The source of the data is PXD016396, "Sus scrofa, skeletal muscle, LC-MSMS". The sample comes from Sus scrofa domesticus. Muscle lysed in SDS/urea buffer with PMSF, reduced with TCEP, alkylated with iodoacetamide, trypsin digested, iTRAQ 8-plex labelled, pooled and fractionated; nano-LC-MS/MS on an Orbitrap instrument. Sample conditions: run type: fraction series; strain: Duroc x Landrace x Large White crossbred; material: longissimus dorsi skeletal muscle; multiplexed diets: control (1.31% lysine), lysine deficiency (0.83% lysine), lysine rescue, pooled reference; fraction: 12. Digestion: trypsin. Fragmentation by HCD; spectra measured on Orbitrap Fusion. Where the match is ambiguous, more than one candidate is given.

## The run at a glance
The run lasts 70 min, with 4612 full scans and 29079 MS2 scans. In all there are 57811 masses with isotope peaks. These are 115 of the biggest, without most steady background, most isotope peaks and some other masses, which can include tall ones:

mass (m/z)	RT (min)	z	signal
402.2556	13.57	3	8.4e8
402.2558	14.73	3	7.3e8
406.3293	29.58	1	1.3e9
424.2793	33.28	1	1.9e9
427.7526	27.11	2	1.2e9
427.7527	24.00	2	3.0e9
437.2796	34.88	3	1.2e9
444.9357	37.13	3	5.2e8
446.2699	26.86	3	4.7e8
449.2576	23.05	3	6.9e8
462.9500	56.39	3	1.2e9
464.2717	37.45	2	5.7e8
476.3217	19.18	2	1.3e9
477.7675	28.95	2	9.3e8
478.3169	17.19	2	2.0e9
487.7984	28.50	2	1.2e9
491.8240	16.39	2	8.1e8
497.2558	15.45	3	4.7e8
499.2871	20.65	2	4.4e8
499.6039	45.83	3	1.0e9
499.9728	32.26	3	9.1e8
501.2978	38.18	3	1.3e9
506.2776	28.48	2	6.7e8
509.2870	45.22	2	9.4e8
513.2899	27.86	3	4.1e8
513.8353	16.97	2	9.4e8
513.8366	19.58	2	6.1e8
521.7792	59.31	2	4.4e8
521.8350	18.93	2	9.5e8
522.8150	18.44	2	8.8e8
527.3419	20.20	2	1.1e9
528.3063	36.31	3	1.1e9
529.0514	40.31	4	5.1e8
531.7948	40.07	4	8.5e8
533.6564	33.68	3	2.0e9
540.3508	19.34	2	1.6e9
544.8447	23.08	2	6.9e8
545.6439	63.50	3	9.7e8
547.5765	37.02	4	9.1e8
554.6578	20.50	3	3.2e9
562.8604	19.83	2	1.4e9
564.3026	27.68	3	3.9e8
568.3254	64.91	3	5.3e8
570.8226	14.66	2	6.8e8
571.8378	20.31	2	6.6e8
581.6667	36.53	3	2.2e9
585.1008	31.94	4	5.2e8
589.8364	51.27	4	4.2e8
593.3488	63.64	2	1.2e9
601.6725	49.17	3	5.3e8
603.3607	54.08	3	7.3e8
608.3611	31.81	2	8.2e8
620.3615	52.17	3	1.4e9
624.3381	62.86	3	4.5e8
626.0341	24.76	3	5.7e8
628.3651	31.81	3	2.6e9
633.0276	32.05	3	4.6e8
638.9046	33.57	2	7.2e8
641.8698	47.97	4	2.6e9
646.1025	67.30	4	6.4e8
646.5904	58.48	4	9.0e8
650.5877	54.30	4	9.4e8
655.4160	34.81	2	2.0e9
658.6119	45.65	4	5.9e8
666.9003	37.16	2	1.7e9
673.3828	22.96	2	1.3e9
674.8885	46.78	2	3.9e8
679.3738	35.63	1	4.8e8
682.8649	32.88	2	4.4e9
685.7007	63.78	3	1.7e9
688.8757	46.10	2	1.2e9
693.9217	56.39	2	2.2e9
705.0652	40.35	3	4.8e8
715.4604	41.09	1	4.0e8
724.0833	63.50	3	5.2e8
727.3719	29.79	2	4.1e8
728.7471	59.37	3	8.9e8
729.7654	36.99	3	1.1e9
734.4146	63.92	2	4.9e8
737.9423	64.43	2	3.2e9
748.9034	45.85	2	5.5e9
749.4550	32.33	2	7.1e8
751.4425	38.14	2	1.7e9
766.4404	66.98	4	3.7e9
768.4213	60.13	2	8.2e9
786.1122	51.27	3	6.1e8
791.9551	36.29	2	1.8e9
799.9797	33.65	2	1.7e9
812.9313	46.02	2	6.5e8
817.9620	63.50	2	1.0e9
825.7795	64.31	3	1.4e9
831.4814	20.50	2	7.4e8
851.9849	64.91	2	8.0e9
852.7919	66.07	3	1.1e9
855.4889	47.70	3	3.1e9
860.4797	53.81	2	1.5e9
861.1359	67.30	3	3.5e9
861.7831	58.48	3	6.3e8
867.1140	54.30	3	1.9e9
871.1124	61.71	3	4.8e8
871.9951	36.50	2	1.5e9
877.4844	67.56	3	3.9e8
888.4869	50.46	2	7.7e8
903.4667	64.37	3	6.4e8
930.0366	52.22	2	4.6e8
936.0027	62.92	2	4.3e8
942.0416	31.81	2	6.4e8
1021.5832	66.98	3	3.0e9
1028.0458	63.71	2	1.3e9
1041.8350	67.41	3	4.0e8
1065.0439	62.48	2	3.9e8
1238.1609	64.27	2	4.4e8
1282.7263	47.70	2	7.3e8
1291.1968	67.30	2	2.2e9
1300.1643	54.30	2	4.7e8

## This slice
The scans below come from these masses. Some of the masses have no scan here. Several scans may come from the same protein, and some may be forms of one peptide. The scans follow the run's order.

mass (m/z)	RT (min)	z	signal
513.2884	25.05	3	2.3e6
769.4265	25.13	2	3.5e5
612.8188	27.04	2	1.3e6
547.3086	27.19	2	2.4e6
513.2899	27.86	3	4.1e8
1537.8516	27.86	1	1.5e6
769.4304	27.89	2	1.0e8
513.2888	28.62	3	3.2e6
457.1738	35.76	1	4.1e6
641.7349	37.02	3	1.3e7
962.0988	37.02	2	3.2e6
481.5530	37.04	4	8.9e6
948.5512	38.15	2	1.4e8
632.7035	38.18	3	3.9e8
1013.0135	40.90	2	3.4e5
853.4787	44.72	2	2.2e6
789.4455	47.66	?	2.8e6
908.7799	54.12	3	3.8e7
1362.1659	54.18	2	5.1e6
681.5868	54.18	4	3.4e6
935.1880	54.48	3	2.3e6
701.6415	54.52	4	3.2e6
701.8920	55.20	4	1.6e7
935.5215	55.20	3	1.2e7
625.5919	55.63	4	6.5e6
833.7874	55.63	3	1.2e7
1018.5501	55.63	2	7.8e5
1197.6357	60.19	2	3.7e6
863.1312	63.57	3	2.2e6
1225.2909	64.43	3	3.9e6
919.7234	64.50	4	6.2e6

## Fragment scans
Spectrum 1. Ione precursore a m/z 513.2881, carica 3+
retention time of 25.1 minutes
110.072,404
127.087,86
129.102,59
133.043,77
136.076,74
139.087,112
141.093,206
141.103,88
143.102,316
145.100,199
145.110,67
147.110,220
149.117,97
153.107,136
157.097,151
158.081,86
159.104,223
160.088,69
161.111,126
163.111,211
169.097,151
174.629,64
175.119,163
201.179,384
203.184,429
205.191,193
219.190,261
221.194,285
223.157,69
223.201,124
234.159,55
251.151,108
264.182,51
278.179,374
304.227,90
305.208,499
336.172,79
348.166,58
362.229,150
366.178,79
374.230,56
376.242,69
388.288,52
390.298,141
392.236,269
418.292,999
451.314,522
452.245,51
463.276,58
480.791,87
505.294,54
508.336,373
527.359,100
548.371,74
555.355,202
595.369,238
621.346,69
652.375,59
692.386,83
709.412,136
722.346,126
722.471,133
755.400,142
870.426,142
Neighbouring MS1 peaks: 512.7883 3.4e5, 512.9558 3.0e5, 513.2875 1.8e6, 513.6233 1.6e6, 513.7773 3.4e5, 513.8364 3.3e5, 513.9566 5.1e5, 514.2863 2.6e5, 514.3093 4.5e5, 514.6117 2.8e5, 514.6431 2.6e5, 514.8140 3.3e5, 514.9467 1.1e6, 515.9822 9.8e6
Peak annotations: 451.314 is y1 +K(+304.21); 508.336 is y2 +G; 595.369 is y3 +S; 755.400 is y4 +C(+57.02); 870.426 is y5 +D; 418.292 is b1 +(+304.21)-I; 555.355 is b2 +H; 278.179 is b2++; 392.236 is b4++ +LD; 390.298 is a1; 527.359 is a2; 366.178 is int(HLD); 110.072 is Imm-H; 133.043 is Imm-C(cam)
Putative peptide: (+304.21)-IHLDC(+57.02)SGK(+304.21), high, 99%
Protein: Myosin-binding protein C, fast-type (MYBPC2, A0A8D1P080)

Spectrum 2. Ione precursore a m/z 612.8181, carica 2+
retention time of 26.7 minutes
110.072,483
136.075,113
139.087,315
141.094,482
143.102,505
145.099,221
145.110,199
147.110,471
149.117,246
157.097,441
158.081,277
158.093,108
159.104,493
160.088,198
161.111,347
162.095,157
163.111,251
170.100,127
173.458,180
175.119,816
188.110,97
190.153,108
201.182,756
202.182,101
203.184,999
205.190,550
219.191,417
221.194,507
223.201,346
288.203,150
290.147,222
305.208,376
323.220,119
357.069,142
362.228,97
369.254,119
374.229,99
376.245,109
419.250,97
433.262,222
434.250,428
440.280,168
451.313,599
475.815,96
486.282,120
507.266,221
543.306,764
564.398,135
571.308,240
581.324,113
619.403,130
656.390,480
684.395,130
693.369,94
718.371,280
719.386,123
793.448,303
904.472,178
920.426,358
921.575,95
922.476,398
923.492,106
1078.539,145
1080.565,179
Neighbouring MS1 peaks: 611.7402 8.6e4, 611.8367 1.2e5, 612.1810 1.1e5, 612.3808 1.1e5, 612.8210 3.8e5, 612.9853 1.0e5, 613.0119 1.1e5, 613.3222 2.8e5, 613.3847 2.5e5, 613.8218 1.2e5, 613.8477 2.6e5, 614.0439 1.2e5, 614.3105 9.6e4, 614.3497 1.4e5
Peak annotations: 175.119 is y1 +R; 290.147 is y2 +D; 718.371 is y6; 507.266 is b2 +(+304.21)-SD; 693.369 is b4 +VS; 158.093 is y1-NH3
Putative peptide: (+304.21)-SDVSLEDR, medium, 65%
Protein: Myosin-binding protein C, fast-type (MYBPC2, A0A8D1P080), if the peptide is right

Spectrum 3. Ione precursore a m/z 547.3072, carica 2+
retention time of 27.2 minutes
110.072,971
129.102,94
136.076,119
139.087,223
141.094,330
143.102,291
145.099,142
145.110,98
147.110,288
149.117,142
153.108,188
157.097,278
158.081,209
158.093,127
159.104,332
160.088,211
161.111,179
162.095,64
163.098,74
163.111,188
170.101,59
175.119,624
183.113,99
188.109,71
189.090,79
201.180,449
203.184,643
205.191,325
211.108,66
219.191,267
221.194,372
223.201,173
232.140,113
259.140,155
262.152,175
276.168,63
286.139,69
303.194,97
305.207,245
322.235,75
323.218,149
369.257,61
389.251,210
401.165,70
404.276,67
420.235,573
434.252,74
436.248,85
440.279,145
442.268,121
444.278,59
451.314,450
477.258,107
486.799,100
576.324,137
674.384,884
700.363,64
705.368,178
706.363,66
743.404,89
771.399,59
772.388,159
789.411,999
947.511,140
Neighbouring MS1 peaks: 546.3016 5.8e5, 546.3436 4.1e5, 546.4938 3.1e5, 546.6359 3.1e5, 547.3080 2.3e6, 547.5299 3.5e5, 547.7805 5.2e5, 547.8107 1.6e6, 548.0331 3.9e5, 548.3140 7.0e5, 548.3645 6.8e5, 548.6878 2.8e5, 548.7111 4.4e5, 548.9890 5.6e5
Peak annotations: 175.119 is y1 +R; 276.168 is y2 +T; 389.251 is y3 +L; 674.384 is y6 +GVE; 420.235 is b1 +(+304.21)-D; 477.258 is b2 +G; 576.324 is b3 +V; 705.368 is b4 +E; 158.093 is y1-NH3; 259.140 is y2-NH3; 286.139 is int(GVE)
Putative peptide: (+304.21)-DGVELTR, high, 99%
Protein: Myosin-binding protein C, fast-type (MYBPC2, A0A8D1P080)

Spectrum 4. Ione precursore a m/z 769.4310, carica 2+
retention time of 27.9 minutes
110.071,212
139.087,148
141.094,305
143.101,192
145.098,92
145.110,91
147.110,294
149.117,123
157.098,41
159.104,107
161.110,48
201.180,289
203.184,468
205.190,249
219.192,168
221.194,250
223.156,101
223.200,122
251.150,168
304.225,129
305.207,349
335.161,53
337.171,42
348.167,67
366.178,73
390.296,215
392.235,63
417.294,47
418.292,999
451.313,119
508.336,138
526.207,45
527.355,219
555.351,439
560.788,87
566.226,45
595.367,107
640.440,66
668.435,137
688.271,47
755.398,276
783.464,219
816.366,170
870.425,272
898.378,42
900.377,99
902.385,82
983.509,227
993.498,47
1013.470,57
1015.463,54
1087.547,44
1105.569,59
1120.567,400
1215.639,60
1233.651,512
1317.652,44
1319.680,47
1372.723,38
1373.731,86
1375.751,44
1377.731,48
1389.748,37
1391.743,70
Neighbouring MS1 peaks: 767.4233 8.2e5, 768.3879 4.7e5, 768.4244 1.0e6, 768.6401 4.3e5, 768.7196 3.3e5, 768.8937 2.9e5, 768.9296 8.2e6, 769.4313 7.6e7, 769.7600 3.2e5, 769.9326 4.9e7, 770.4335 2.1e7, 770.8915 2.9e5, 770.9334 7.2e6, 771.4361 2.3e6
The same neutral mass as scan 1, at another charge, but 3 min later. Recurring here: that scan's b1, b2, b4++, y1, y2, y3, y4 and y5.
Peak annotations: 451.313 is y1 +K(+304.21); 508.336 is y2 +G; 595.367 is y3 +S; 755.398 is y4 +C(+57.02); 870.425 is y5 +D; 983.509 is y6 +L; 1120.567 is y7 +H; 560.788 is y7++; 418.292 is b1 +(+304.21)-I; 555.351 is b2 +H; 668.435 is b3 +L; 783.464 is b4 +D; 392.235 is b4++; 1087.547 is b7 +C(+57.02)SG; 390.296 is a1; 527.355 is a2; 640.440 is a3; 223.156 is int(HL-CO); 251.150 is int(HL); 366.178 is int(HLD); 526.207 is int(HLDC(+57.02)); 110.071 is Imm-H
Putative peptide: (+304.21)-IHLDC(+57.02)SGK(+304.21), high, 99%
Protein: Myosin-binding protein C, fast-type (MYBPC2, A0A8D1P080)

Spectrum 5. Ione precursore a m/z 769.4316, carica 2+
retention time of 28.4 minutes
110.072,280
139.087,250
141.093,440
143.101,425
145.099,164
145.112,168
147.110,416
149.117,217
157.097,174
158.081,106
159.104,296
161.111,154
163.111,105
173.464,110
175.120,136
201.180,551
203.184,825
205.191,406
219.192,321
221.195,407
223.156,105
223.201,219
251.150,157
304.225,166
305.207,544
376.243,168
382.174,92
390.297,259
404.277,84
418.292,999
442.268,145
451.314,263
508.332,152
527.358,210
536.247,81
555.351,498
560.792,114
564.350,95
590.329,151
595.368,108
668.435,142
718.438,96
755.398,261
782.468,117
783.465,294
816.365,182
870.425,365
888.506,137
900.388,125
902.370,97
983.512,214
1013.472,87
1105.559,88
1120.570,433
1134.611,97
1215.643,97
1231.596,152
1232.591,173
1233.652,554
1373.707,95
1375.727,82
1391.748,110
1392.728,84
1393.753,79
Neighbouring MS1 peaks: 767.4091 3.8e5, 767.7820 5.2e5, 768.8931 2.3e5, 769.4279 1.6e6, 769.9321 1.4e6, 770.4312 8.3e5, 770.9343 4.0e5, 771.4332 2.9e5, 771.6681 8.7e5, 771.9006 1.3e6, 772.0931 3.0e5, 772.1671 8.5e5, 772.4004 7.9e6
Same precursor as scan 4 and at about the same time. Recurring here: that scan's y1, y2, y3, y4, y5, y6, y7 and y7++.
Peak annotations: 451.314 is y1 +K(+304.21); 508.332 is y2 +G; 595.368 is y3 +S; 755.398 is y4 +C(+57.02); 870.425 is y5 +D; 983.512 is y6 +L; 1120.570 is y7 +H; 560.792 is y7++; 418.292 is b1 +(+304.21)-I; 555.351 is b2 +H; 668.435 is b3 +L; 783.465 is b4 +D; 390.297 is a1; 527.358 is a2; 110.072 is Imm-H
Putative peptide: (+304.21)-IHLDC(+57.02)SGK(+304.21), high, 99%
Protein: Myosin-binding protein C, fast-type (MYBPC2, A0A8D1P080)

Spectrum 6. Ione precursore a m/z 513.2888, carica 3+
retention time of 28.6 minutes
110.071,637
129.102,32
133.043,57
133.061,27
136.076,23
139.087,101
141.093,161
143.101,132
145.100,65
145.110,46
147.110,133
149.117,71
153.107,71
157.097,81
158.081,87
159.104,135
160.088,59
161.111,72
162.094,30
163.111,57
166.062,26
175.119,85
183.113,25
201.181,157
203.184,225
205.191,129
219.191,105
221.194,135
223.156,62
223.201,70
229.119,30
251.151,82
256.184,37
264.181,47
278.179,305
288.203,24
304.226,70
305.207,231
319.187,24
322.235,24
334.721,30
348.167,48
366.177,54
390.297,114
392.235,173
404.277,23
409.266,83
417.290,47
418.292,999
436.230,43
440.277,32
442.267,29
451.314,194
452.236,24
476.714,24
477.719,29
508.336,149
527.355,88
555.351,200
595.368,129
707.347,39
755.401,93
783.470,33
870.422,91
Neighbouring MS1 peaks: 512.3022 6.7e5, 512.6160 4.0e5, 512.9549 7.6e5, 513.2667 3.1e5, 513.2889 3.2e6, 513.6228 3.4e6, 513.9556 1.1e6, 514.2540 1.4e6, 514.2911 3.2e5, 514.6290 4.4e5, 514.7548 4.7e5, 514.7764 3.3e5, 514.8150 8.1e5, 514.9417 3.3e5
Same precursor as scan 1, but 4 min later. Shared peaks include scan 1's b2, b2++, b4++, y1, y2, y3, y4 and y5.
Peak annotations: 451.314 is y1 +K(+304.21); 508.336 is y2 +G; 595.368 is y3 +S; 755.401 is y4 +C(+57.02); 870.422 is y5 +D; 418.292 is b1 +(+304.21)-I; 555.351 is b2 +H; 278.179 is b2++; 334.721 is b3++ +L; 392.235 is b4++ +D; 390.297 is a1; 527.355 is a2; 223.156 is int(HL-CO); 229.119 is int(LD); 251.151 is int(HL); 366.177 is int(HLD); 110.071 is Imm-H; 133.043 is Imm-C(cam)
Putative peptide: (+304.21)-IHLDC(+57.02)SGK(+304.21), high, 99%
Protein: Myosin-binding protein C, fast-type (MYBPC2, A0A8D1P080)

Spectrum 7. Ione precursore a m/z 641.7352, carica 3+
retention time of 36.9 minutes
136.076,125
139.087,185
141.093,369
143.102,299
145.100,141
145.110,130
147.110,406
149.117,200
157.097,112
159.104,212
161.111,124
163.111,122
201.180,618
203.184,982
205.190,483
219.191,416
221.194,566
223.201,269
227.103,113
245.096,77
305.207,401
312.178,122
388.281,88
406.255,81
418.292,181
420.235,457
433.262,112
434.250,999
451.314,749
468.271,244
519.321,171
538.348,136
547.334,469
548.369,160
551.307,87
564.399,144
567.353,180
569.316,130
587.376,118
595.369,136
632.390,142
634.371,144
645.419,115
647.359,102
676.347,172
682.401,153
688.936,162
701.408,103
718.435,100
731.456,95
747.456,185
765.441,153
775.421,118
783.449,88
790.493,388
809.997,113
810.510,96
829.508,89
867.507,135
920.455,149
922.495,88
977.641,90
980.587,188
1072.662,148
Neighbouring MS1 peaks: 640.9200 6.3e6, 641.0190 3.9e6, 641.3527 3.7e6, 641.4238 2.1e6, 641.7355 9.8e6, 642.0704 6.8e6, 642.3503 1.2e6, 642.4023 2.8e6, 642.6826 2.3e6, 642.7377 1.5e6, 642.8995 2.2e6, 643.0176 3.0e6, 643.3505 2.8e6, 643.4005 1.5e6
Peak annotations: 451.314 is y1 +K(+304.21); 564.399 is y2 +I; 790.493 is y4 +PE; 688.936 is y7++ +PGK(+304.21); 434.250 is b1 +(+304.21)-E; 547.334 is b2 +L; 701.408 is b4 +PG; 567.353 is b5++ +K(+304.21); 406.255 is a1; 587.376 is int(PGK(+304.21)); 305.207 is cleaved tag
Putative peptide: (+304.21)-ELPGK(+304.21)PEIK(+304.21), fairly high, 85%
Protein: Myosin-binding protein C, fast-type (MYBPC2, A0A8D1P080)

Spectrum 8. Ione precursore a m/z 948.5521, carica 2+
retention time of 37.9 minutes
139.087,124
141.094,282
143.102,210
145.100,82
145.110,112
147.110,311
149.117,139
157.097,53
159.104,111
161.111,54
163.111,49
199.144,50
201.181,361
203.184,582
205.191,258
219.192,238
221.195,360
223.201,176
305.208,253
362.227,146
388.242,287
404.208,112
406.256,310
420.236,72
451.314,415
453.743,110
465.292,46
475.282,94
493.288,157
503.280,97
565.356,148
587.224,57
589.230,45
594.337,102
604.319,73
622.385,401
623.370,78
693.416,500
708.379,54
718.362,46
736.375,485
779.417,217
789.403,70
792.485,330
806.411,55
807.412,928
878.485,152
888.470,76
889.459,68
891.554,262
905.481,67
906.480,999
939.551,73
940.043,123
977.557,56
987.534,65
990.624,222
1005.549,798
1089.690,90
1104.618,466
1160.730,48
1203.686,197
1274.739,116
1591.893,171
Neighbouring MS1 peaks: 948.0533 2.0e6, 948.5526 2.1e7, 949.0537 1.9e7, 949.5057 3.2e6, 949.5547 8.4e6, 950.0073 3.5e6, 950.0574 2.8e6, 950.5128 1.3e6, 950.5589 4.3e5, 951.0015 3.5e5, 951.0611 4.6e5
Peak annotations: 451.314 is y1 +K(+304.21); 565.356 is y2 +N; 622.385 is y3 +G; 693.416 is y4 +A; 792.485 is y5 +V; 891.554 is y6 +V; 990.624 is y7 +V; 1089.690 is y8 +V; 1160.730 is y9 +A; 406.256 is b1 +(+304.21)-T; 493.288 is b2 +S; 736.375 is b4 +EN; 807.412 is b5 +A; 906.480 is b6 +V; 1005.549 is b7 +V; 1104.618 is b8 +V; 1203.686 is b9 +V; 475.282 is b2-H2O; 604.319 is b3-H2O; 718.362 is b4-H2O; 789.403 is b5-H2O; 888.470 is b6-H2O; 889.459 is b6-NH3; 987.534 is b7-H2O; 465.292 is a2; 594.337 is a3; 708.379 is a4; 779.417 is a5; 878.485 is a6; 977.557 is a7; 939.551 is precursor-H2O++; 940.043 is precursor-NH3++; 199.144 is int(VV)
Putative peptide: (+304.21)-TSENAVVVVAGNK(+304.21), high, 99%
Protein: Myosin-binding protein C, fast-type (MYBPC2, A0A8D1P080)

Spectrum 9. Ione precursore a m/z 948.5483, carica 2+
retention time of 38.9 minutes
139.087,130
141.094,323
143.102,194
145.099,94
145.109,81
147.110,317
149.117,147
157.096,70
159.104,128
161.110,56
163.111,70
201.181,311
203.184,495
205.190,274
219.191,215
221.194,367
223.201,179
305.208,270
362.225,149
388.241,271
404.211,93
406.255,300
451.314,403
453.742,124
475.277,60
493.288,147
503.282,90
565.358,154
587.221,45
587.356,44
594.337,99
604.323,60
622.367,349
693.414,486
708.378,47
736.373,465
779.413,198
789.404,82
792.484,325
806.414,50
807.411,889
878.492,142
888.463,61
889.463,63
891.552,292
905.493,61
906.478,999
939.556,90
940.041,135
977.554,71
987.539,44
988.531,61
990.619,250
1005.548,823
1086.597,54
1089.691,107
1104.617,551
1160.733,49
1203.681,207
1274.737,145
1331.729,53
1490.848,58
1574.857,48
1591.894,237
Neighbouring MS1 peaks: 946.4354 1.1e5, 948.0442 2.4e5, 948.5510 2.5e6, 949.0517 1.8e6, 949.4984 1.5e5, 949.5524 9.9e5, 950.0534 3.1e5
The same precursor as scan 8. The peaks in common include scan 8's y1, y2, y4, y5, y6, y7, y8 and y9.
Peak annotations: 451.314 is y1 +K(+304.21); 565.358 is y2 +N; 693.414 is y4 +AG; 792.484 is y5 +V; 891.552 is y6 +V; 990.619 is y7 +V; 1089.691 is y8 +V; 1160.733 is y9 +A; 1490.848 is y12 +SEN; 406.255 is b1 +(+304.21)-T; 493.288 is b2 +S; 736.373 is b4 +EN; 807.411 is b5 +A; 906.478 is b6 +V; 1005.548 is b7 +V; 1104.617 is b8 +V; 1203.681 is b9 +V; 1274.737 is b10 +A; 1331.729 is b11 +G; 475.277 is b2-H2O; 604.323 is b3-H2O; 789.404 is b5-H2O; 888.463 is b6-H2O; 889.463 is b6-NH3; 987.539 is b7-H2O; 988.531 is b7-NH3; 1086.597 is b8-H2O; 594.337 is a3; 708.378 is a4; 779.413 is a5; 977.554 is a7; 939.556 is precursor-H2O++; 940.041 is precursor-NH3++
Putative peptide: (+304.21)-TSENAVVVVAGNK(+304.21), high, 99%
Protein: Myosin-binding protein C, fast-type (MYBPC2, A0A8D1P080)

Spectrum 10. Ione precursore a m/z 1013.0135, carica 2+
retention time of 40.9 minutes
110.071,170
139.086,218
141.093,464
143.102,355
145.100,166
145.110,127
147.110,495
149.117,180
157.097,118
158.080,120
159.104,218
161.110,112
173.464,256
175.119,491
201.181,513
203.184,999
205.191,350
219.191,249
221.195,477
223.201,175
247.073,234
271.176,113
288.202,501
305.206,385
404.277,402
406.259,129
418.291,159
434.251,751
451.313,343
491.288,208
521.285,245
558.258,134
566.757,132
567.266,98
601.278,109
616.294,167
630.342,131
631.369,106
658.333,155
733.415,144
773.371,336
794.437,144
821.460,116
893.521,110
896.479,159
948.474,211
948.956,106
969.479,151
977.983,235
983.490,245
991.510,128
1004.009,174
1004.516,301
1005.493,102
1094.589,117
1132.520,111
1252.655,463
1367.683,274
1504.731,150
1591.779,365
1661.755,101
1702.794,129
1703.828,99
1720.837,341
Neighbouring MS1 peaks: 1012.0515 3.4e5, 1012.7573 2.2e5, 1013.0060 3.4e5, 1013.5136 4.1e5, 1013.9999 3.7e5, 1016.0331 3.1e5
Peak annotations: 175.119 is y1 +R; 288.202 is y2 +L; 631.369 is y5 +TLE; 794.437 is y6 +Y; 893.521 is y7 +V; 1094.589 is y9 +SN; 1252.655 is y11 +SA; 1367.683 is y12 +D; 1504.731 is y13 +H; 1591.779 is y14 +S; 434.251 is b1 +(+304.21)-E; 521.285 is b2 +S; 773.371 is b4 +HD; 1132.520 is b8; 566.757 is b8++; 616.294 is b9++ +V; 271.176 is y2-NH3; 558.258 is b8-NH3++; 406.259 is a1; 630.342 is a3; 1004.009 is precursor-H2O++; 1004.516 is precursor-NH3++; 110.071 is Imm-H
Putative peptide: (+304.21)-ESHDSASNVYTLELR, high, 99%
Protein: Myosin-binding protein C, fast-type (MYBPC2, A0A8D1P080)

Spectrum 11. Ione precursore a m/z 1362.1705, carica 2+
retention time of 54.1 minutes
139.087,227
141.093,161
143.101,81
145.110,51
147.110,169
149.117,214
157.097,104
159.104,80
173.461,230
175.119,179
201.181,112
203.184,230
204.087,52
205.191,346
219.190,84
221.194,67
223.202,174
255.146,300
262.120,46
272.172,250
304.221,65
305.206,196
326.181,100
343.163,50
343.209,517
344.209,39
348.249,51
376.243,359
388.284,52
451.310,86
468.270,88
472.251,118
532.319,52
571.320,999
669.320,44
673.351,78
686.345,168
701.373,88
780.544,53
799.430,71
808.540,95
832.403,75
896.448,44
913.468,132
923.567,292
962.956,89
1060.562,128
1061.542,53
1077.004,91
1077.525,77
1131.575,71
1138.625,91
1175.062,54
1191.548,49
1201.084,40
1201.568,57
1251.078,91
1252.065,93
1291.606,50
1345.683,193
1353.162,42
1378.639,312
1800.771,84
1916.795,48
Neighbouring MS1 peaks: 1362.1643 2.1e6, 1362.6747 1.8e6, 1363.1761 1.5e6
Peak annotations: 175.119 is y1 +R; 272.172 is y2 +P; 343.209 is y3 +A; 472.251 is y4 +E; 571.320 is y5 +V; 686.345 is y6 +D; 799.430 is y7 +I; 913.468 is y8 +N; 1060.562 is y9 +F; 1131.575 is y10 +A; 1291.606 is y11 +C(+57.02); 1378.639 is y12 +S; 1800.771 is y15 +FC(+57.02)D; 376.243 is b1 +(+304.21)-A; 808.540 is b2 +K(+304.21); 923.567 is b3 +D; 1345.683 is b6 +FC(+57.02)D; 832.403 is b9++ +SC(+57.02)A; 962.956 is b11++ +FN; 1077.004 is b13++ +ID; 255.146 is y2-NH3; 326.181 is y3-NH3; 669.320 is y6-NH3; 896.448 is y8-NH3; 348.249 is a1; 780.544 is a2; 1353.162 is precursor-H2O++; 262.120 is int(FN); 343.163 is int(NID)
Putative peptide: (+304.21)-AK(+304.21)DFC(+57.02)DSC(+57.02)AFNIDVEAPR, high, 99%
Protein: Myosin-binding protein C, fast-type (MYBPC2, A0A8D1P080)

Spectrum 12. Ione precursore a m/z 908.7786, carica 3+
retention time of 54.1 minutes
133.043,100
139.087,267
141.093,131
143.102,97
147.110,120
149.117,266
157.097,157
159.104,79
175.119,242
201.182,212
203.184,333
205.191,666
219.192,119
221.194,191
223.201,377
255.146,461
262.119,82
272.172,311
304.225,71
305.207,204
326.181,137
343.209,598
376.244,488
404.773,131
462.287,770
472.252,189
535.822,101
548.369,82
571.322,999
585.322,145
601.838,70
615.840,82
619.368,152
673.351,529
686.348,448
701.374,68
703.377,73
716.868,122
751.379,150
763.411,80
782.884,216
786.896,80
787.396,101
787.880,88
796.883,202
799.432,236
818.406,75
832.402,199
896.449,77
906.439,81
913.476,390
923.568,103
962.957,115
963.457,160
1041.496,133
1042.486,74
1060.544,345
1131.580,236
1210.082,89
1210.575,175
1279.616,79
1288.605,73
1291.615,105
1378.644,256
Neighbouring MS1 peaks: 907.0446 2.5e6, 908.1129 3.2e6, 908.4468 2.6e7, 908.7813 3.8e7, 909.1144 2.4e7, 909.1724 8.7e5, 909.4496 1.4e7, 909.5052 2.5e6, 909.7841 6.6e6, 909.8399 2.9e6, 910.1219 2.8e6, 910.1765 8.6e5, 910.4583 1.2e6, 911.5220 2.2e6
Peak annotations: 175.119 is y1 +R; 272.172 is y2 +P; 343.209 is y3 +A; 472.252 is y4 +E; 571.322 is y5 +V; 686.348 is y6 +D; 799.432 is y7 +I; 913.476 is y8 +N; 1060.544 is y9 +F; 1131.580 is y10 +A; 1291.615 is y11 +C(+57.02); 1378.644 is y12 +S; 376.244 is b1 +(+304.21)-A; 404.773 is b2++ +K(+304.21); 923.568 is b3 +D; 462.287 is b3++; 535.822 is b4++ +F; 615.840 is b5++ +C(+57.02); 673.351 is b6++ +D; 716.868 is b7++ +S; 796.883 is b8++ +C(+57.02); 832.402 is b9++ +A; 962.957 is b11++ +FN; 255.146 is y2-NH3; 326.181 is y3-NH3; 896.449 is y8-NH3; 787.880 is b8-H2O++; 262.119 is int(FN); 133.043 is Imm-C(cam); 963.457 is b11++ 13C
Putative peptide: (+304.21)-AK(+304.21)DFC(+57.02)DSC(+57.02)AFNIDVEAPR as its M+1 isotope, high, 99%
Protein: Myosin-binding protein C, fast-type (MYBPC2, A0A8D1P080)

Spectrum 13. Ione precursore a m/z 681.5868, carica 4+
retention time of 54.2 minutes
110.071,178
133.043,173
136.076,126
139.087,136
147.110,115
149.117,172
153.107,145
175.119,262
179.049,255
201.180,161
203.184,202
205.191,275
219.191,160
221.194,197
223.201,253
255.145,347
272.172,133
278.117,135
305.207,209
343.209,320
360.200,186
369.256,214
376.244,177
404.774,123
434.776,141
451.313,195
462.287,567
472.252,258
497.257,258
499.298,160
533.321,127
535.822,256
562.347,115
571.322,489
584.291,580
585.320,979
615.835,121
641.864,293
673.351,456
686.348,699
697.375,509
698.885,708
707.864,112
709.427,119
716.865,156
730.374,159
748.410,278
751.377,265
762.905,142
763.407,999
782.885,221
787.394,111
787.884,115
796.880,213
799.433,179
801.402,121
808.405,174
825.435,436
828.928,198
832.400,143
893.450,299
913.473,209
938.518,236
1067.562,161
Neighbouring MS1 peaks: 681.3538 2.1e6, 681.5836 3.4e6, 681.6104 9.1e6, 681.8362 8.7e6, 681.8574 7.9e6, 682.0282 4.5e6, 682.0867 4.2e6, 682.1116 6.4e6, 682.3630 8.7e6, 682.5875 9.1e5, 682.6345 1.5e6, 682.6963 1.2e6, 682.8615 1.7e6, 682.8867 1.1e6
The same neutral mass as scan 11, in a different charge state and at about the same time. Shared peaks include that scan's y1, y2, y3, y4, y5, y6, y7 and y8.
Peak annotations: 175.119 is y1 +R; 272.172 is y2 +P; 343.209 is y3 +A; 472.252 is y4 +E; 571.322 is y5 +V; 686.348 is y6 +D; 799.433 is y7 +I; 913.473 is y8 +N; 376.244 is b1 +(+304.21)-A; 404.774 is b2++ +K(+304.21); 462.287 is b3++ +D; 535.822 is b4++ +F; 615.835 is b5++ +C(+57.02); 673.351 is b6++ +D; 716.865 is b7++ +S; 796.880 is b8++ +C(+57.02); 832.400 is b9++ +A; 255.145 is y2-NH3; 707.864 is b7-H2O++; 787.884 is b8-H2O++; 133.043 is Imm-C(cam)
Putative peptide: (+304.21)-AK(+304.21)DFC(+57.02)DSC(+57.02)AFNIDVEAPR, high, 99%
Protein: Myosin-binding protein C, fast-type (MYBPC2, A0A8D1P080)

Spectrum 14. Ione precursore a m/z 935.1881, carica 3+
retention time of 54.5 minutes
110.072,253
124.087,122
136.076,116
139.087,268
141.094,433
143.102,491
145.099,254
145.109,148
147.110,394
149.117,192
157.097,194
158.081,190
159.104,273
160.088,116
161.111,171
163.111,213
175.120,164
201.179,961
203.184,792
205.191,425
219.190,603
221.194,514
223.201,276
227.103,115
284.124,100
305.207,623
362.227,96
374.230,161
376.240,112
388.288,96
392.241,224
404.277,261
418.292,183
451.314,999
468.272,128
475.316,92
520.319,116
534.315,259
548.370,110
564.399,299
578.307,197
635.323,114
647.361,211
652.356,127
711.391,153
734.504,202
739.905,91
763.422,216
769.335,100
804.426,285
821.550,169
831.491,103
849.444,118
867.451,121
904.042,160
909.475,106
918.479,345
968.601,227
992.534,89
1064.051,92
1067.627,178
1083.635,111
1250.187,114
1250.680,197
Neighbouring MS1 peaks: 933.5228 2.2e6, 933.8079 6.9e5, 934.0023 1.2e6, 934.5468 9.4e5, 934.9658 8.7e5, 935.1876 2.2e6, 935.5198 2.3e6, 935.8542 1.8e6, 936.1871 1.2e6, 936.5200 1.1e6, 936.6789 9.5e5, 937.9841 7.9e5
Peak annotations: 451.314 is y1 +K(+304.21); 564.399 is y2 +L; 734.504 is y4 +GL; 821.550 is y5 +S; 968.601 is y6 +F; 1083.635 is y7 +D; 392.241 is b1 +(+304.21)-S; 578.307 is b3 +GE; 635.323 is b4 +G; 1067.627 is b5 +K(+304.21); 534.315 is b5++; 647.361 is b7++ +PE; 711.391 is b9++ +GA; 739.905 is b10++ +G; 804.426 is b11++ +E; 918.479 is b13++ +LD; 1064.051 is b16++ +FSG; 909.475 is b13-H2O++; 284.124 is int(PEG)
Putative peptide: (+304.21)-SGEGK(+304.21)PEGAGELDFSGLLK(+304.21), high, 99%
Protein: Myosin-binding protein C, fast-type (MYBPC2, A0A8D1P080)

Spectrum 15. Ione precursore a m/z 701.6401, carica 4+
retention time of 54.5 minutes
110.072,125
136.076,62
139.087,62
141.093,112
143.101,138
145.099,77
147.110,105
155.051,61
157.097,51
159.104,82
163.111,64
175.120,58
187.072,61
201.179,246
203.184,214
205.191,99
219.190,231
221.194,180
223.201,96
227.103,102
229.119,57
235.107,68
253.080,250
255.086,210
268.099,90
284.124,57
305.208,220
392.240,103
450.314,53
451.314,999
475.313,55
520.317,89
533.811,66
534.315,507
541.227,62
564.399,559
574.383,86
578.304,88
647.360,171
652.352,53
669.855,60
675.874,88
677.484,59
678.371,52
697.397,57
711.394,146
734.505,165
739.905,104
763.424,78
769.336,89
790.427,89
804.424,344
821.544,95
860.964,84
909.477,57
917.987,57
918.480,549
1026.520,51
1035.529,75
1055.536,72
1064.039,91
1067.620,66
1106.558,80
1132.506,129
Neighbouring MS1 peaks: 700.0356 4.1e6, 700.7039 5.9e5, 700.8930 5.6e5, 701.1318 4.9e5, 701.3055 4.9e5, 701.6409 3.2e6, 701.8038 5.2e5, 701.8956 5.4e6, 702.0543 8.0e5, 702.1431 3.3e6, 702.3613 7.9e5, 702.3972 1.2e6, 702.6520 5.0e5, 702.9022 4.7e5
The same neutral mass as scan 14, at another charge and at about the same time. Shared peaks include that scan's b10++, b11++, b13++, b16++, y1, y2, y4 and y5.
Peak annotations: 451.314 is y1 +K(+304.21); 564.399 is y2 +L; 677.484 is y3 +L; 734.505 is y4 +G; 821.544 is y5 +S; 392.240 is b1 +(+304.21)-S; 578.304 is b3 +GE; 1067.620 is b5 +GK(+304.21); 534.315 is b5++; 647.360 is b7++ +PE; 675.874 is b8++ +G; 711.394 is b9++ +A; 739.905 is b10++ +G; 804.424 is b11++ +E; 860.964 is b12++ +L; 918.480 is b13++ +D; 1035.529 is b15++ +FS; 1064.039 is b16++ +G; 533.811 is y7-NH3++; 909.477 is b13-H2O++; 1026.520 is b15-H2O++; 1055.536 is b16-NH3++; 187.072 is int(GE); 227.103 is int(PE); 229.119 is int(LD); 235.107 is int(FS); 284.124 is int(PEG)
Putative peptide: (+304.21)-SGEGK(+304.21)PEGAGELDFSGLLK(+304.21), high, 99%
Protein: Myosin-binding protein C, fast-type (MYBPC2, A0A8D1P080)

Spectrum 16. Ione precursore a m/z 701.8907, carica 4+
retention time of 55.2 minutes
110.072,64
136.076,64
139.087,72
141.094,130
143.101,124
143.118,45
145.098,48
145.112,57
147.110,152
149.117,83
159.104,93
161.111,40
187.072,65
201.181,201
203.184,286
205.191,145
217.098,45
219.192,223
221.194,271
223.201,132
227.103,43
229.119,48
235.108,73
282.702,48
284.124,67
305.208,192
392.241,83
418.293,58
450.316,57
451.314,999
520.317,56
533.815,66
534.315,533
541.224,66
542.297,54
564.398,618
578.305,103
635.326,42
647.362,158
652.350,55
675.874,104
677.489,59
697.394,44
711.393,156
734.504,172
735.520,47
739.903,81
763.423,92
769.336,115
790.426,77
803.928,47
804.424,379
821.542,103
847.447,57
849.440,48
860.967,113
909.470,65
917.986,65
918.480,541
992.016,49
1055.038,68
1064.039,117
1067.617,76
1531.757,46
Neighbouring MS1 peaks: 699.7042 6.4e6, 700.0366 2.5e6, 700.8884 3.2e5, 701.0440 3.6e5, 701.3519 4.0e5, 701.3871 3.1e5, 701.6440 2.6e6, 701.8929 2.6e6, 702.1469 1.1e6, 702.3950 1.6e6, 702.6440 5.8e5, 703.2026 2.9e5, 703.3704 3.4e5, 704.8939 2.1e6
Peak annotations: 451.314 is y1 +K(+304.21); 564.398 is y2 +L; 282.702 is y2++; 677.489 is y3 +L; 734.504 is y4 +G; 821.542 is y5 +S; 392.241 is b1 +(+304.21)-S; 578.305 is b3 +GE; 635.326 is b4 +G; 1067.617 is b5 +K(+304.21); 534.315 is b5++; 647.362 is b7++ +PE; 675.874 is b8++ +G; 711.393 is b9++ +A; 739.903 is b10++ +G; 804.424 is b11++ +E; 860.967 is b12++ +L; 918.480 is b13++ +D; 992.016 is b14++ +F; 1064.039 is b16++ +SG; 909.470 is b13-H2O++; 1055.038 is b16-H2O++; 697.394 is precursor-NH3++++; 187.072 is int(GE); 217.098 is int(FS-H2O); 227.103 is int(PE); 229.119 is int(LD); 235.108 is int(FS); 284.124 is int(PEG); 541.224 is int(PEGAGE)
Putative peptide: (+304.21)-SGEGK(+304.21)PEGAGELDFSGLLK(+304.21) as its M+1 isotope, high, 99%
Protein: Myosin-binding protein C, fast-type (MYBPC2, A0A8D1P080)

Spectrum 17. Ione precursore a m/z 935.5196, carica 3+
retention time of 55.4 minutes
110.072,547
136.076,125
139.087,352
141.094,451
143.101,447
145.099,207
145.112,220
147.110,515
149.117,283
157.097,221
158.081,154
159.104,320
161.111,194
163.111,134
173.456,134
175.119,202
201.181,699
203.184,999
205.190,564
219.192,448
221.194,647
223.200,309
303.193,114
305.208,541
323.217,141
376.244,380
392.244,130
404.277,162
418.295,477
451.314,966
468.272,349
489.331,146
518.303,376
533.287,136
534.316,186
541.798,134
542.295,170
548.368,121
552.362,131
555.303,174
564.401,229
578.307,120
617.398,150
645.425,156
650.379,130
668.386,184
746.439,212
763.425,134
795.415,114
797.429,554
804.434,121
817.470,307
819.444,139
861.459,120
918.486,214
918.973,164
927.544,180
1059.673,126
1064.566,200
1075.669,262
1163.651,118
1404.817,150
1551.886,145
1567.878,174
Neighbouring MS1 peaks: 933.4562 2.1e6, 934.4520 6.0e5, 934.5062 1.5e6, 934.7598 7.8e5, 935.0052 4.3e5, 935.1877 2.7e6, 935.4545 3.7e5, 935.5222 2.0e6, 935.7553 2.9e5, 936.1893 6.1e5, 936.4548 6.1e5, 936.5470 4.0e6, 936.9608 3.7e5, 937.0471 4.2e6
Peak annotations: 451.314 is y1 +K(+304.21); 564.401 is y2 +L; 392.244 is b1 +(+304.21)-S; 578.307 is b3 +GE; 534.316 is b5++ +GK(+304.21); 804.434 is b11++; 918.486 is b13++ +LD; 795.415 is b11-H2O++
Putative peptide: (+304.21)-SGEGK(+304.21)PEGAGELDFSGLLK(+304.21) as its M+1 isotope, medium, 80%
Protein: Myosin-binding protein C, fast-type (MYBPC2, A0A8D1P080), if the peptide is right

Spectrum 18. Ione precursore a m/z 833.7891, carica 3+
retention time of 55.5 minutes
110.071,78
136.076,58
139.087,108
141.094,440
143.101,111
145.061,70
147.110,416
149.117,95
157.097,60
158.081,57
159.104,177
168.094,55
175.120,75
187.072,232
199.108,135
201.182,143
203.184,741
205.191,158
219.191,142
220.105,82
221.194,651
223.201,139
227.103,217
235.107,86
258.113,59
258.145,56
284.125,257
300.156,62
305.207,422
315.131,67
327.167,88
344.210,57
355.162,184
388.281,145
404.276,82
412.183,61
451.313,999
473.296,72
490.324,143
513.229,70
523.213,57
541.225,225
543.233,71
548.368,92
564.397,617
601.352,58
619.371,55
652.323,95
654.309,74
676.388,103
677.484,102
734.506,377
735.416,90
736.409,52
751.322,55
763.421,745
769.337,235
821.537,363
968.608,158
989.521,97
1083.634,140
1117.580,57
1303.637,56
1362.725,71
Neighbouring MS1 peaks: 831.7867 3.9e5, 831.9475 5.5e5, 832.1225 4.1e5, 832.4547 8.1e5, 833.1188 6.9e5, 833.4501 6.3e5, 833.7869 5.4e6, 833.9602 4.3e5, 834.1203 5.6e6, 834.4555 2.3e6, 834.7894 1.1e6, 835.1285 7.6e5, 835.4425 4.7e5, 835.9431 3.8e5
Compared with scan 15, the neutral mass is about 304.19 Da lighter. The peaks in common include scan 15's y1, y2, y3, y4 and y5. Shifted by that mass, divided by the ion's charge: scan 15's b5 to 763.421, b11++ to 652.323.
Peak annotations: 451.313 is y1 +K(+304.21); 564.397 is y2 +L; 677.484 is y3 +L; 734.506 is y4 +G; 821.537 is y5 +S; 968.608 is y6 +F; 1083.634 is y7 +D; 145.061 is b2 +SG; 763.421 is b5 +EGK(+304.21); 989.521 is b7 +PE; 1117.580 is b9 +GA; 1303.637 is b11 +GE; 652.323 is b11++; 258.145 is int(SGL); 284.125 is int(PEG); 300.156 is int(GEL); 315.131 is int(EGAG); 355.162 is int(PEGA); 412.183 is int(PEGAG); 541.225 is int(PEGAGE); 619.371 is int(EGK(+304.21)); 676.388 is int(GEGK(+304.21))
Putative peptide: SGEGK(+304.21)PEGAGELDFSGLLK(+304.21), high, 99%
Protein: Myosin-binding protein C, fast-type (MYBPC2, A0A8D1P080)

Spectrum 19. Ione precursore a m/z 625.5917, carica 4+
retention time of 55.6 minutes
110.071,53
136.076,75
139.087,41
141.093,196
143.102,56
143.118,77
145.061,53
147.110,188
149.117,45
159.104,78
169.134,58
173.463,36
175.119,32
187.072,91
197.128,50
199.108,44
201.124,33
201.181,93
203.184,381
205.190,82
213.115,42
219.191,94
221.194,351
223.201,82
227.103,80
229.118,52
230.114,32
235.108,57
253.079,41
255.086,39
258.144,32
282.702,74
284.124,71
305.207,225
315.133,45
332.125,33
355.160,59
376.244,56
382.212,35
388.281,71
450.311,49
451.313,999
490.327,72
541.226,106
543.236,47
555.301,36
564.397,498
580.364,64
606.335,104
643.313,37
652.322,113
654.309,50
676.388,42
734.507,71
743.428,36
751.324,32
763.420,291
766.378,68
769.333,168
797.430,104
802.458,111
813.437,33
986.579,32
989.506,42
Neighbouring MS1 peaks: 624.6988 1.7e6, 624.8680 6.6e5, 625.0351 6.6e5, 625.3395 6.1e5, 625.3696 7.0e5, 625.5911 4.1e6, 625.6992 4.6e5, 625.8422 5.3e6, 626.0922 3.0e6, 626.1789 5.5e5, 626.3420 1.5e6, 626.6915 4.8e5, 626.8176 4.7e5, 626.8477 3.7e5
The same neutral mass as scan 18, in a different charge state and at about the same time. Recurring here: scan 18's b2, b5, b7, b11++, y1, y2 and y4.
Peak annotations: 451.313 is y1 +K(+304.21); 564.397 is y2 +L; 282.702 is y2++; 734.507 is y4 +GL; 145.061 is b2 +SG; 763.420 is b5 +EGK(+304.21); 382.212 is b5++; 989.506 is b7 +PE; 652.322 is b11++; 766.378 is b13++ +LD; 643.313 is b11-H2O++; 258.144 is int(SGL); 284.124 is int(PEG); 355.160 is int(PEGA); 676.388 is int(GEGK(+304.21))
Putative peptide: SGEGK(+304.21)PEGAGELDFSGLLK(+304.21), fairly high, 90%
Protein: Myosin-binding protein C, fast-type (MYBPC2, A0A8D1P080)

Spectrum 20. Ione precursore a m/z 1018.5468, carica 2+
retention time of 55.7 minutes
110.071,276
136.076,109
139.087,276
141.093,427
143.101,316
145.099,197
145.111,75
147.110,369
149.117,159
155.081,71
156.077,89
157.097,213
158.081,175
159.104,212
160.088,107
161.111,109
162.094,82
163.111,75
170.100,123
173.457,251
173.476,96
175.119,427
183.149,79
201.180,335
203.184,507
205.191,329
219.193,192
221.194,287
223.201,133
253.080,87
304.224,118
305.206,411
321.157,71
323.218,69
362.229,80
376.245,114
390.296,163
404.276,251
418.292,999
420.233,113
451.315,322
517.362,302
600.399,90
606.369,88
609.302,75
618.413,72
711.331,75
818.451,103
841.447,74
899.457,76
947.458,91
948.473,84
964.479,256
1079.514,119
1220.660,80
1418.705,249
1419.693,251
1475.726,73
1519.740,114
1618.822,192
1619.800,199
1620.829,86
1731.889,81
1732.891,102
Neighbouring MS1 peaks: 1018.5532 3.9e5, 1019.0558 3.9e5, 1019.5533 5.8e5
Peak annotations: 175.119 is y1 +R; 609.302 is y5; 964.479 is y8 +QQV; 1079.514 is y9 +D; 1418.705 is y12 +PLE; 1519.740 is y13 +T; 1618.822 is y14 +V; 418.292 is b1 +(+304.21)-I; 517.362 is b2 +V; 618.413 is b3 +T; 947.458 is y8-NH3; 600.399 is b3-H2O; 390.296 is a1; 711.331 is int(PLEDQQ); 136.076 is Imm-Y
Putative peptide: (+304.21)-IVTPLEDQQVYVGDR, high, 99%
Protein: Myosin-binding protein C, fast-type (MYBPC2, A0A8D1P080)

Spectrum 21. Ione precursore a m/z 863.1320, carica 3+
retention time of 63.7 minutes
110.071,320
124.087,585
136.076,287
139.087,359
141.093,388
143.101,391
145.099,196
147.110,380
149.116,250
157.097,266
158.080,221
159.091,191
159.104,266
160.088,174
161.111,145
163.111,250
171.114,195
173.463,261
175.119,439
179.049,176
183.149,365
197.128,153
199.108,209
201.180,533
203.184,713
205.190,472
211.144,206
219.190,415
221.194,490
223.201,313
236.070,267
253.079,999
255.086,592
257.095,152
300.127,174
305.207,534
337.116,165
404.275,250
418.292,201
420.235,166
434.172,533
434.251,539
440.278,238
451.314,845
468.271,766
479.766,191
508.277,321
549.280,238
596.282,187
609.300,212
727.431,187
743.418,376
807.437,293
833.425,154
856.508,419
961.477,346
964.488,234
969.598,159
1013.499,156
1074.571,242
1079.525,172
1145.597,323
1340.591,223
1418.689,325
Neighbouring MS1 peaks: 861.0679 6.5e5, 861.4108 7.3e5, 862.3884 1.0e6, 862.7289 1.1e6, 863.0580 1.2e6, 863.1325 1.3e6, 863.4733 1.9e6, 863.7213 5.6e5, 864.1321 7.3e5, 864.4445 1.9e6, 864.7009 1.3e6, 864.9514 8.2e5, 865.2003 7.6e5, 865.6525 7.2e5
Peak annotations: 175.119 is y1 +R; 609.300 is y5; 964.488 is y8 +QQV; 1079.525 is y9 +D; 1418.689 is y12 +PLE; 434.251 is b1 +(+304.21)-E; 743.418 is b4 +P(+15.99)PV; 856.508 is b5 +L; 969.598 is b6 +I; 136.076 is Imm-Y
Putative peptide: (+304.21)-EP(+15.99)PVLIVTPLEDQQVYVGDR, very low, 20%; or (+304.21)-EPP(+15.99)VLIVTPLEDQQVYVGDR, very low, 20%
These differ only in where the modification sits.
Protein: Myosin-binding protein C, fast-type (MYBPC2, A0A8D1P080), if the peptide is right

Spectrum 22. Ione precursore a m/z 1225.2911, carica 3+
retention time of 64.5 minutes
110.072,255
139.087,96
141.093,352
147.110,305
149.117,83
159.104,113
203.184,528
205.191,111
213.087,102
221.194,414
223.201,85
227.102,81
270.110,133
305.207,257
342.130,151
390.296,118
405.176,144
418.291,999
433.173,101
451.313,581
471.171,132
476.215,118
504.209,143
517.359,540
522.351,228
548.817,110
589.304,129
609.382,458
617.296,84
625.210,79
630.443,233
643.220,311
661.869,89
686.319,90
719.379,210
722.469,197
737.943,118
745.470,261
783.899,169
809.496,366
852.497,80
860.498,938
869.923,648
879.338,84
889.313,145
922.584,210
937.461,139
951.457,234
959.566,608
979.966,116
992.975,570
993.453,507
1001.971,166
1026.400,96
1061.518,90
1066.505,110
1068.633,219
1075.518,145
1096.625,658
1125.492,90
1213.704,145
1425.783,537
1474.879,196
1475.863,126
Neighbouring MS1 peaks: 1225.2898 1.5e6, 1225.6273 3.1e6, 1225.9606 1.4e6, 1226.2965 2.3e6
Peak annotations: 451.313 is y1 +K(+304.21); 522.351 is y2 +A; 609.382 is y3 +S; 722.469 is y4 +L; 809.496 is y5 +S; 922.584 is y6 +L; 1213.704 is y9 +GYA; 1425.783 is y11 +PD; 418.291 is b1 +(+304.21)-L; 517.359 is b2 +V; 630.443 is b3 +I; 745.470 is b4 +D; 860.498 is b5 +D; 959.566 is b6 +V; 1096.625 is b7 +H; 548.817 is b7++; 661.869 is b9++ +PE; 719.379 is b10++ +D; 783.899 is b11++ +E; 869.923 is b13++ +GD; 951.457 is b14++ +Y; 1001.971 is b15++ +T; 1075.518 is b16++ +F; 992.975 is b15-H2O++; 1066.505 is b16-H2O++; 390.296 is a1; 1068.633 is a7; 213.087 is int(PD); 227.102 is int(PE); 342.130 is int(PED); 433.173 is int(PDGY); 471.171 is int(PEDE); 504.209 is int(PDGYA); 643.220 is int(PEDEGD); 110.072 is Imm-H
Putative peptide: (+304.21)-LVIDDVHPEDEGDYTFVPDGYALSLSAK(+304.21), high, 99%
Protein: Myosin-binding protein C, fast-type (MYBPC2, A0A8D1P080)

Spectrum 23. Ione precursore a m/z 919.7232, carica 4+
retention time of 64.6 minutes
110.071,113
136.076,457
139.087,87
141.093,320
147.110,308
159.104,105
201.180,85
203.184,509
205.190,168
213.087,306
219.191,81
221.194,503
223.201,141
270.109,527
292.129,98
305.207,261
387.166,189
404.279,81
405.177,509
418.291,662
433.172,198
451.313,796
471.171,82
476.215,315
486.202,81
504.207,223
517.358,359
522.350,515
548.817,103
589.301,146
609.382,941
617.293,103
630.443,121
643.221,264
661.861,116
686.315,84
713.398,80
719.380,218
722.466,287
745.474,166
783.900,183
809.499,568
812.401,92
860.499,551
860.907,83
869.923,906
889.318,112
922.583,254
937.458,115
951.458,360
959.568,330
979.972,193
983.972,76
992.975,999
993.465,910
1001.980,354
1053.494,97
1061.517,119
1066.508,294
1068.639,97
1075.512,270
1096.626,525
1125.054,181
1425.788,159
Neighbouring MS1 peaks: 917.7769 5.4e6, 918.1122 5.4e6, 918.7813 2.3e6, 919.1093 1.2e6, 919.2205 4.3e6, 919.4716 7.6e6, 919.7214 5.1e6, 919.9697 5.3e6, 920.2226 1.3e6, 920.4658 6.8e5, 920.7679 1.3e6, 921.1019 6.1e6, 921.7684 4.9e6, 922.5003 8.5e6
Peak annotations: 451.313 is y1 +K(+304.21); 522.350 is y2 +A; 609.382 is y3 +S; 722.466 is y4 +L; 809.499 is y5 +S; 922.583 is y6 +L; 1425.788 is y11; 713.398 is y11++; 418.291 is b1 +(+304.21)-L; 517.358 is b2 +V; 630.443 is b3 +I; 745.474 is b4 +D; 860.499 is b5 +D; 959.568 is b6 +V; 1096.626 is b7 +H; 548.817 is b7++; 661.861 is b9++ +PE; 719.380 is b10++ +D; 783.900 is b11++ +E; 812.401 is b12++ +G; 869.923 is b13++ +D; 951.458 is b14++ +Y; 1001.980 is b15++ +T; 1075.512 is b16++ +F; 1125.054 is b17++ +V; 860.907 is b13-H2O++; 992.975 is b15-H2O++; 1066.508 is b16-H2O++; 213.087 is int(PD); 270.109 is int(PDG); 292.129 is int(GYA); 433.172 is int(PDGY); 471.171 is int(PEDE); 504.207 is int(PDGYA); 617.293 is int(PDGYAL); 643.221 is int(PEDEGD); 110.071 is Imm-H; 136.076 is Imm-Y
Putative peptide: (+304.21)-LVIDDVHPEDEGDYTFVPDGYALSLSAK(+304.21) as its M+2 isotope, high, 99%
Protein: Myosin-binding protein C, fast-type (MYBPC2, A0A8D1P080)

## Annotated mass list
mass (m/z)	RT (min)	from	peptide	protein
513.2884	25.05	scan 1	(+304.21)-IHLDC(+57.02)SGK(+304.21)	MYBPC2
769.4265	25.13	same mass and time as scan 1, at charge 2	(+304.21)-IHLDC(+57.02)SGK(+304.21)	MYBPC2
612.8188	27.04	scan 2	(+304.21)-SDVSLEDR (uncertain)	MYBPC2, if the peptide is right
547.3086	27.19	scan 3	(+304.21)-DGVELTR	MYBPC2
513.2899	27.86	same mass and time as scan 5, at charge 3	(+304.21)-IHLDC(+57.02)SGK(+304.21)	MYBPC2
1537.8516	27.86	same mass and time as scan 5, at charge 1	(+304.21)-IHLDC(+57.02)SGK(+304.21)	MYBPC2
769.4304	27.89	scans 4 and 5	(+304.21)-IHLDC(+57.02)SGK(+304.21)	MYBPC2
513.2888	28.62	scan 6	(+304.21)-IHLDC(+57.02)SGK(+304.21)	MYBPC2
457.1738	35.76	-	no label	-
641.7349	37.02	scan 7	(+304.21)-ELPGK(+304.21)PEIK(+304.21)	MYBPC2
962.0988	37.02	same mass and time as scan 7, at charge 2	(+304.21)-ELPGK(+304.21)PEIK(+304.21)	MYBPC2
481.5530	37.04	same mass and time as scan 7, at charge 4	(+304.21)-ELPGK(+304.21)PEIK(+304.21)	MYBPC2
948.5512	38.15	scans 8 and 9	(+304.21)-TSENAVVVVAGNK(+304.21)	MYBPC2
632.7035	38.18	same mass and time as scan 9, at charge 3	(+304.21)-TSENAVVVVAGNK(+304.21)	MYBPC2
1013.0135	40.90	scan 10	(+304.21)-ESHDSASNVYTLELR	MYBPC2
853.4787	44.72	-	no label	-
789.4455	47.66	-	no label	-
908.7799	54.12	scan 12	(+304.21)-AK(+304.21)DFC(+57.02)DSC(+57.02)AFNIDVEAPR as its M+1 isotope	MYBPC2
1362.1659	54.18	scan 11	(+304.21)-AK(+304.21)DFC(+57.02)DSC(+57.02)AFNIDVEAPR	MYBPC2
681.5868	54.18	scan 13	(+304.21)-AK(+304.21)DFC(+57.02)DSC(+57.02)AFNIDVEAPR	MYBPC2
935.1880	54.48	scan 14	(+304.21)-SGEGK(+304.21)PEGAGELDFSGLLK(+304.21)	MYBPC2
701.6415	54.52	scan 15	(+304.21)-SGEGK(+304.21)PEGAGELDFSGLLK(+304.21)	MYBPC2
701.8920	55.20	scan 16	(+304.21)-SGEGK(+304.21)PEGAGELDFSGLLK(+304.21) as its M+1 isotope	MYBPC2
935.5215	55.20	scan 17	(+304.21)-SGEGK(+304.21)PEGAGELDFSGLLK(+304.21) as its M+1 isotope (uncertain)	MYBPC2, if the peptide is right
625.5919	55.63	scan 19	SGEGK(+304.21)PEGAGELDFSGLLK(+304.21)	MYBPC2
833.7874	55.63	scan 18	SGEGK(+304.21)PEGAGELDFSGLLK(+304.21)	MYBPC2
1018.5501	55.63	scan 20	(+304.21)-IVTPLEDQQVYVGDR	MYBPC2
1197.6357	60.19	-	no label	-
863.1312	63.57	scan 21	(+304.21)-EP(+15.99)PVLIVTPLEDQQVYVGDR (only a guess)	MYBPC2, if the peptide is right
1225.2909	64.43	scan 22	(+304.21)-LVIDDVHPEDEGDYTFVPDGYALSLSAK(+304.21)	MYBPC2
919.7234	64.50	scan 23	(+304.21)-LVIDDVHPEDEGDYTFVPDGYALSLSAK(+304.21) as its M+2 isotope	MYBPC2

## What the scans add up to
- Scans 1, 3, 4, 5, 6, 7, 8, 9, 10, 11, 12, 13, 14, 15, 16, 18, 19, 20, 22 and 23: 9 peptides of Myosin-binding protein C, fast-type (MYBPC2, A0A8D1P080). These scans cover residues 79-87, 108-122, 140-157, 171-189, 347-361, 380-386, 494-521 and 540-560 of its 1184 residues. Scans 2, 17 and 21 may belong here too.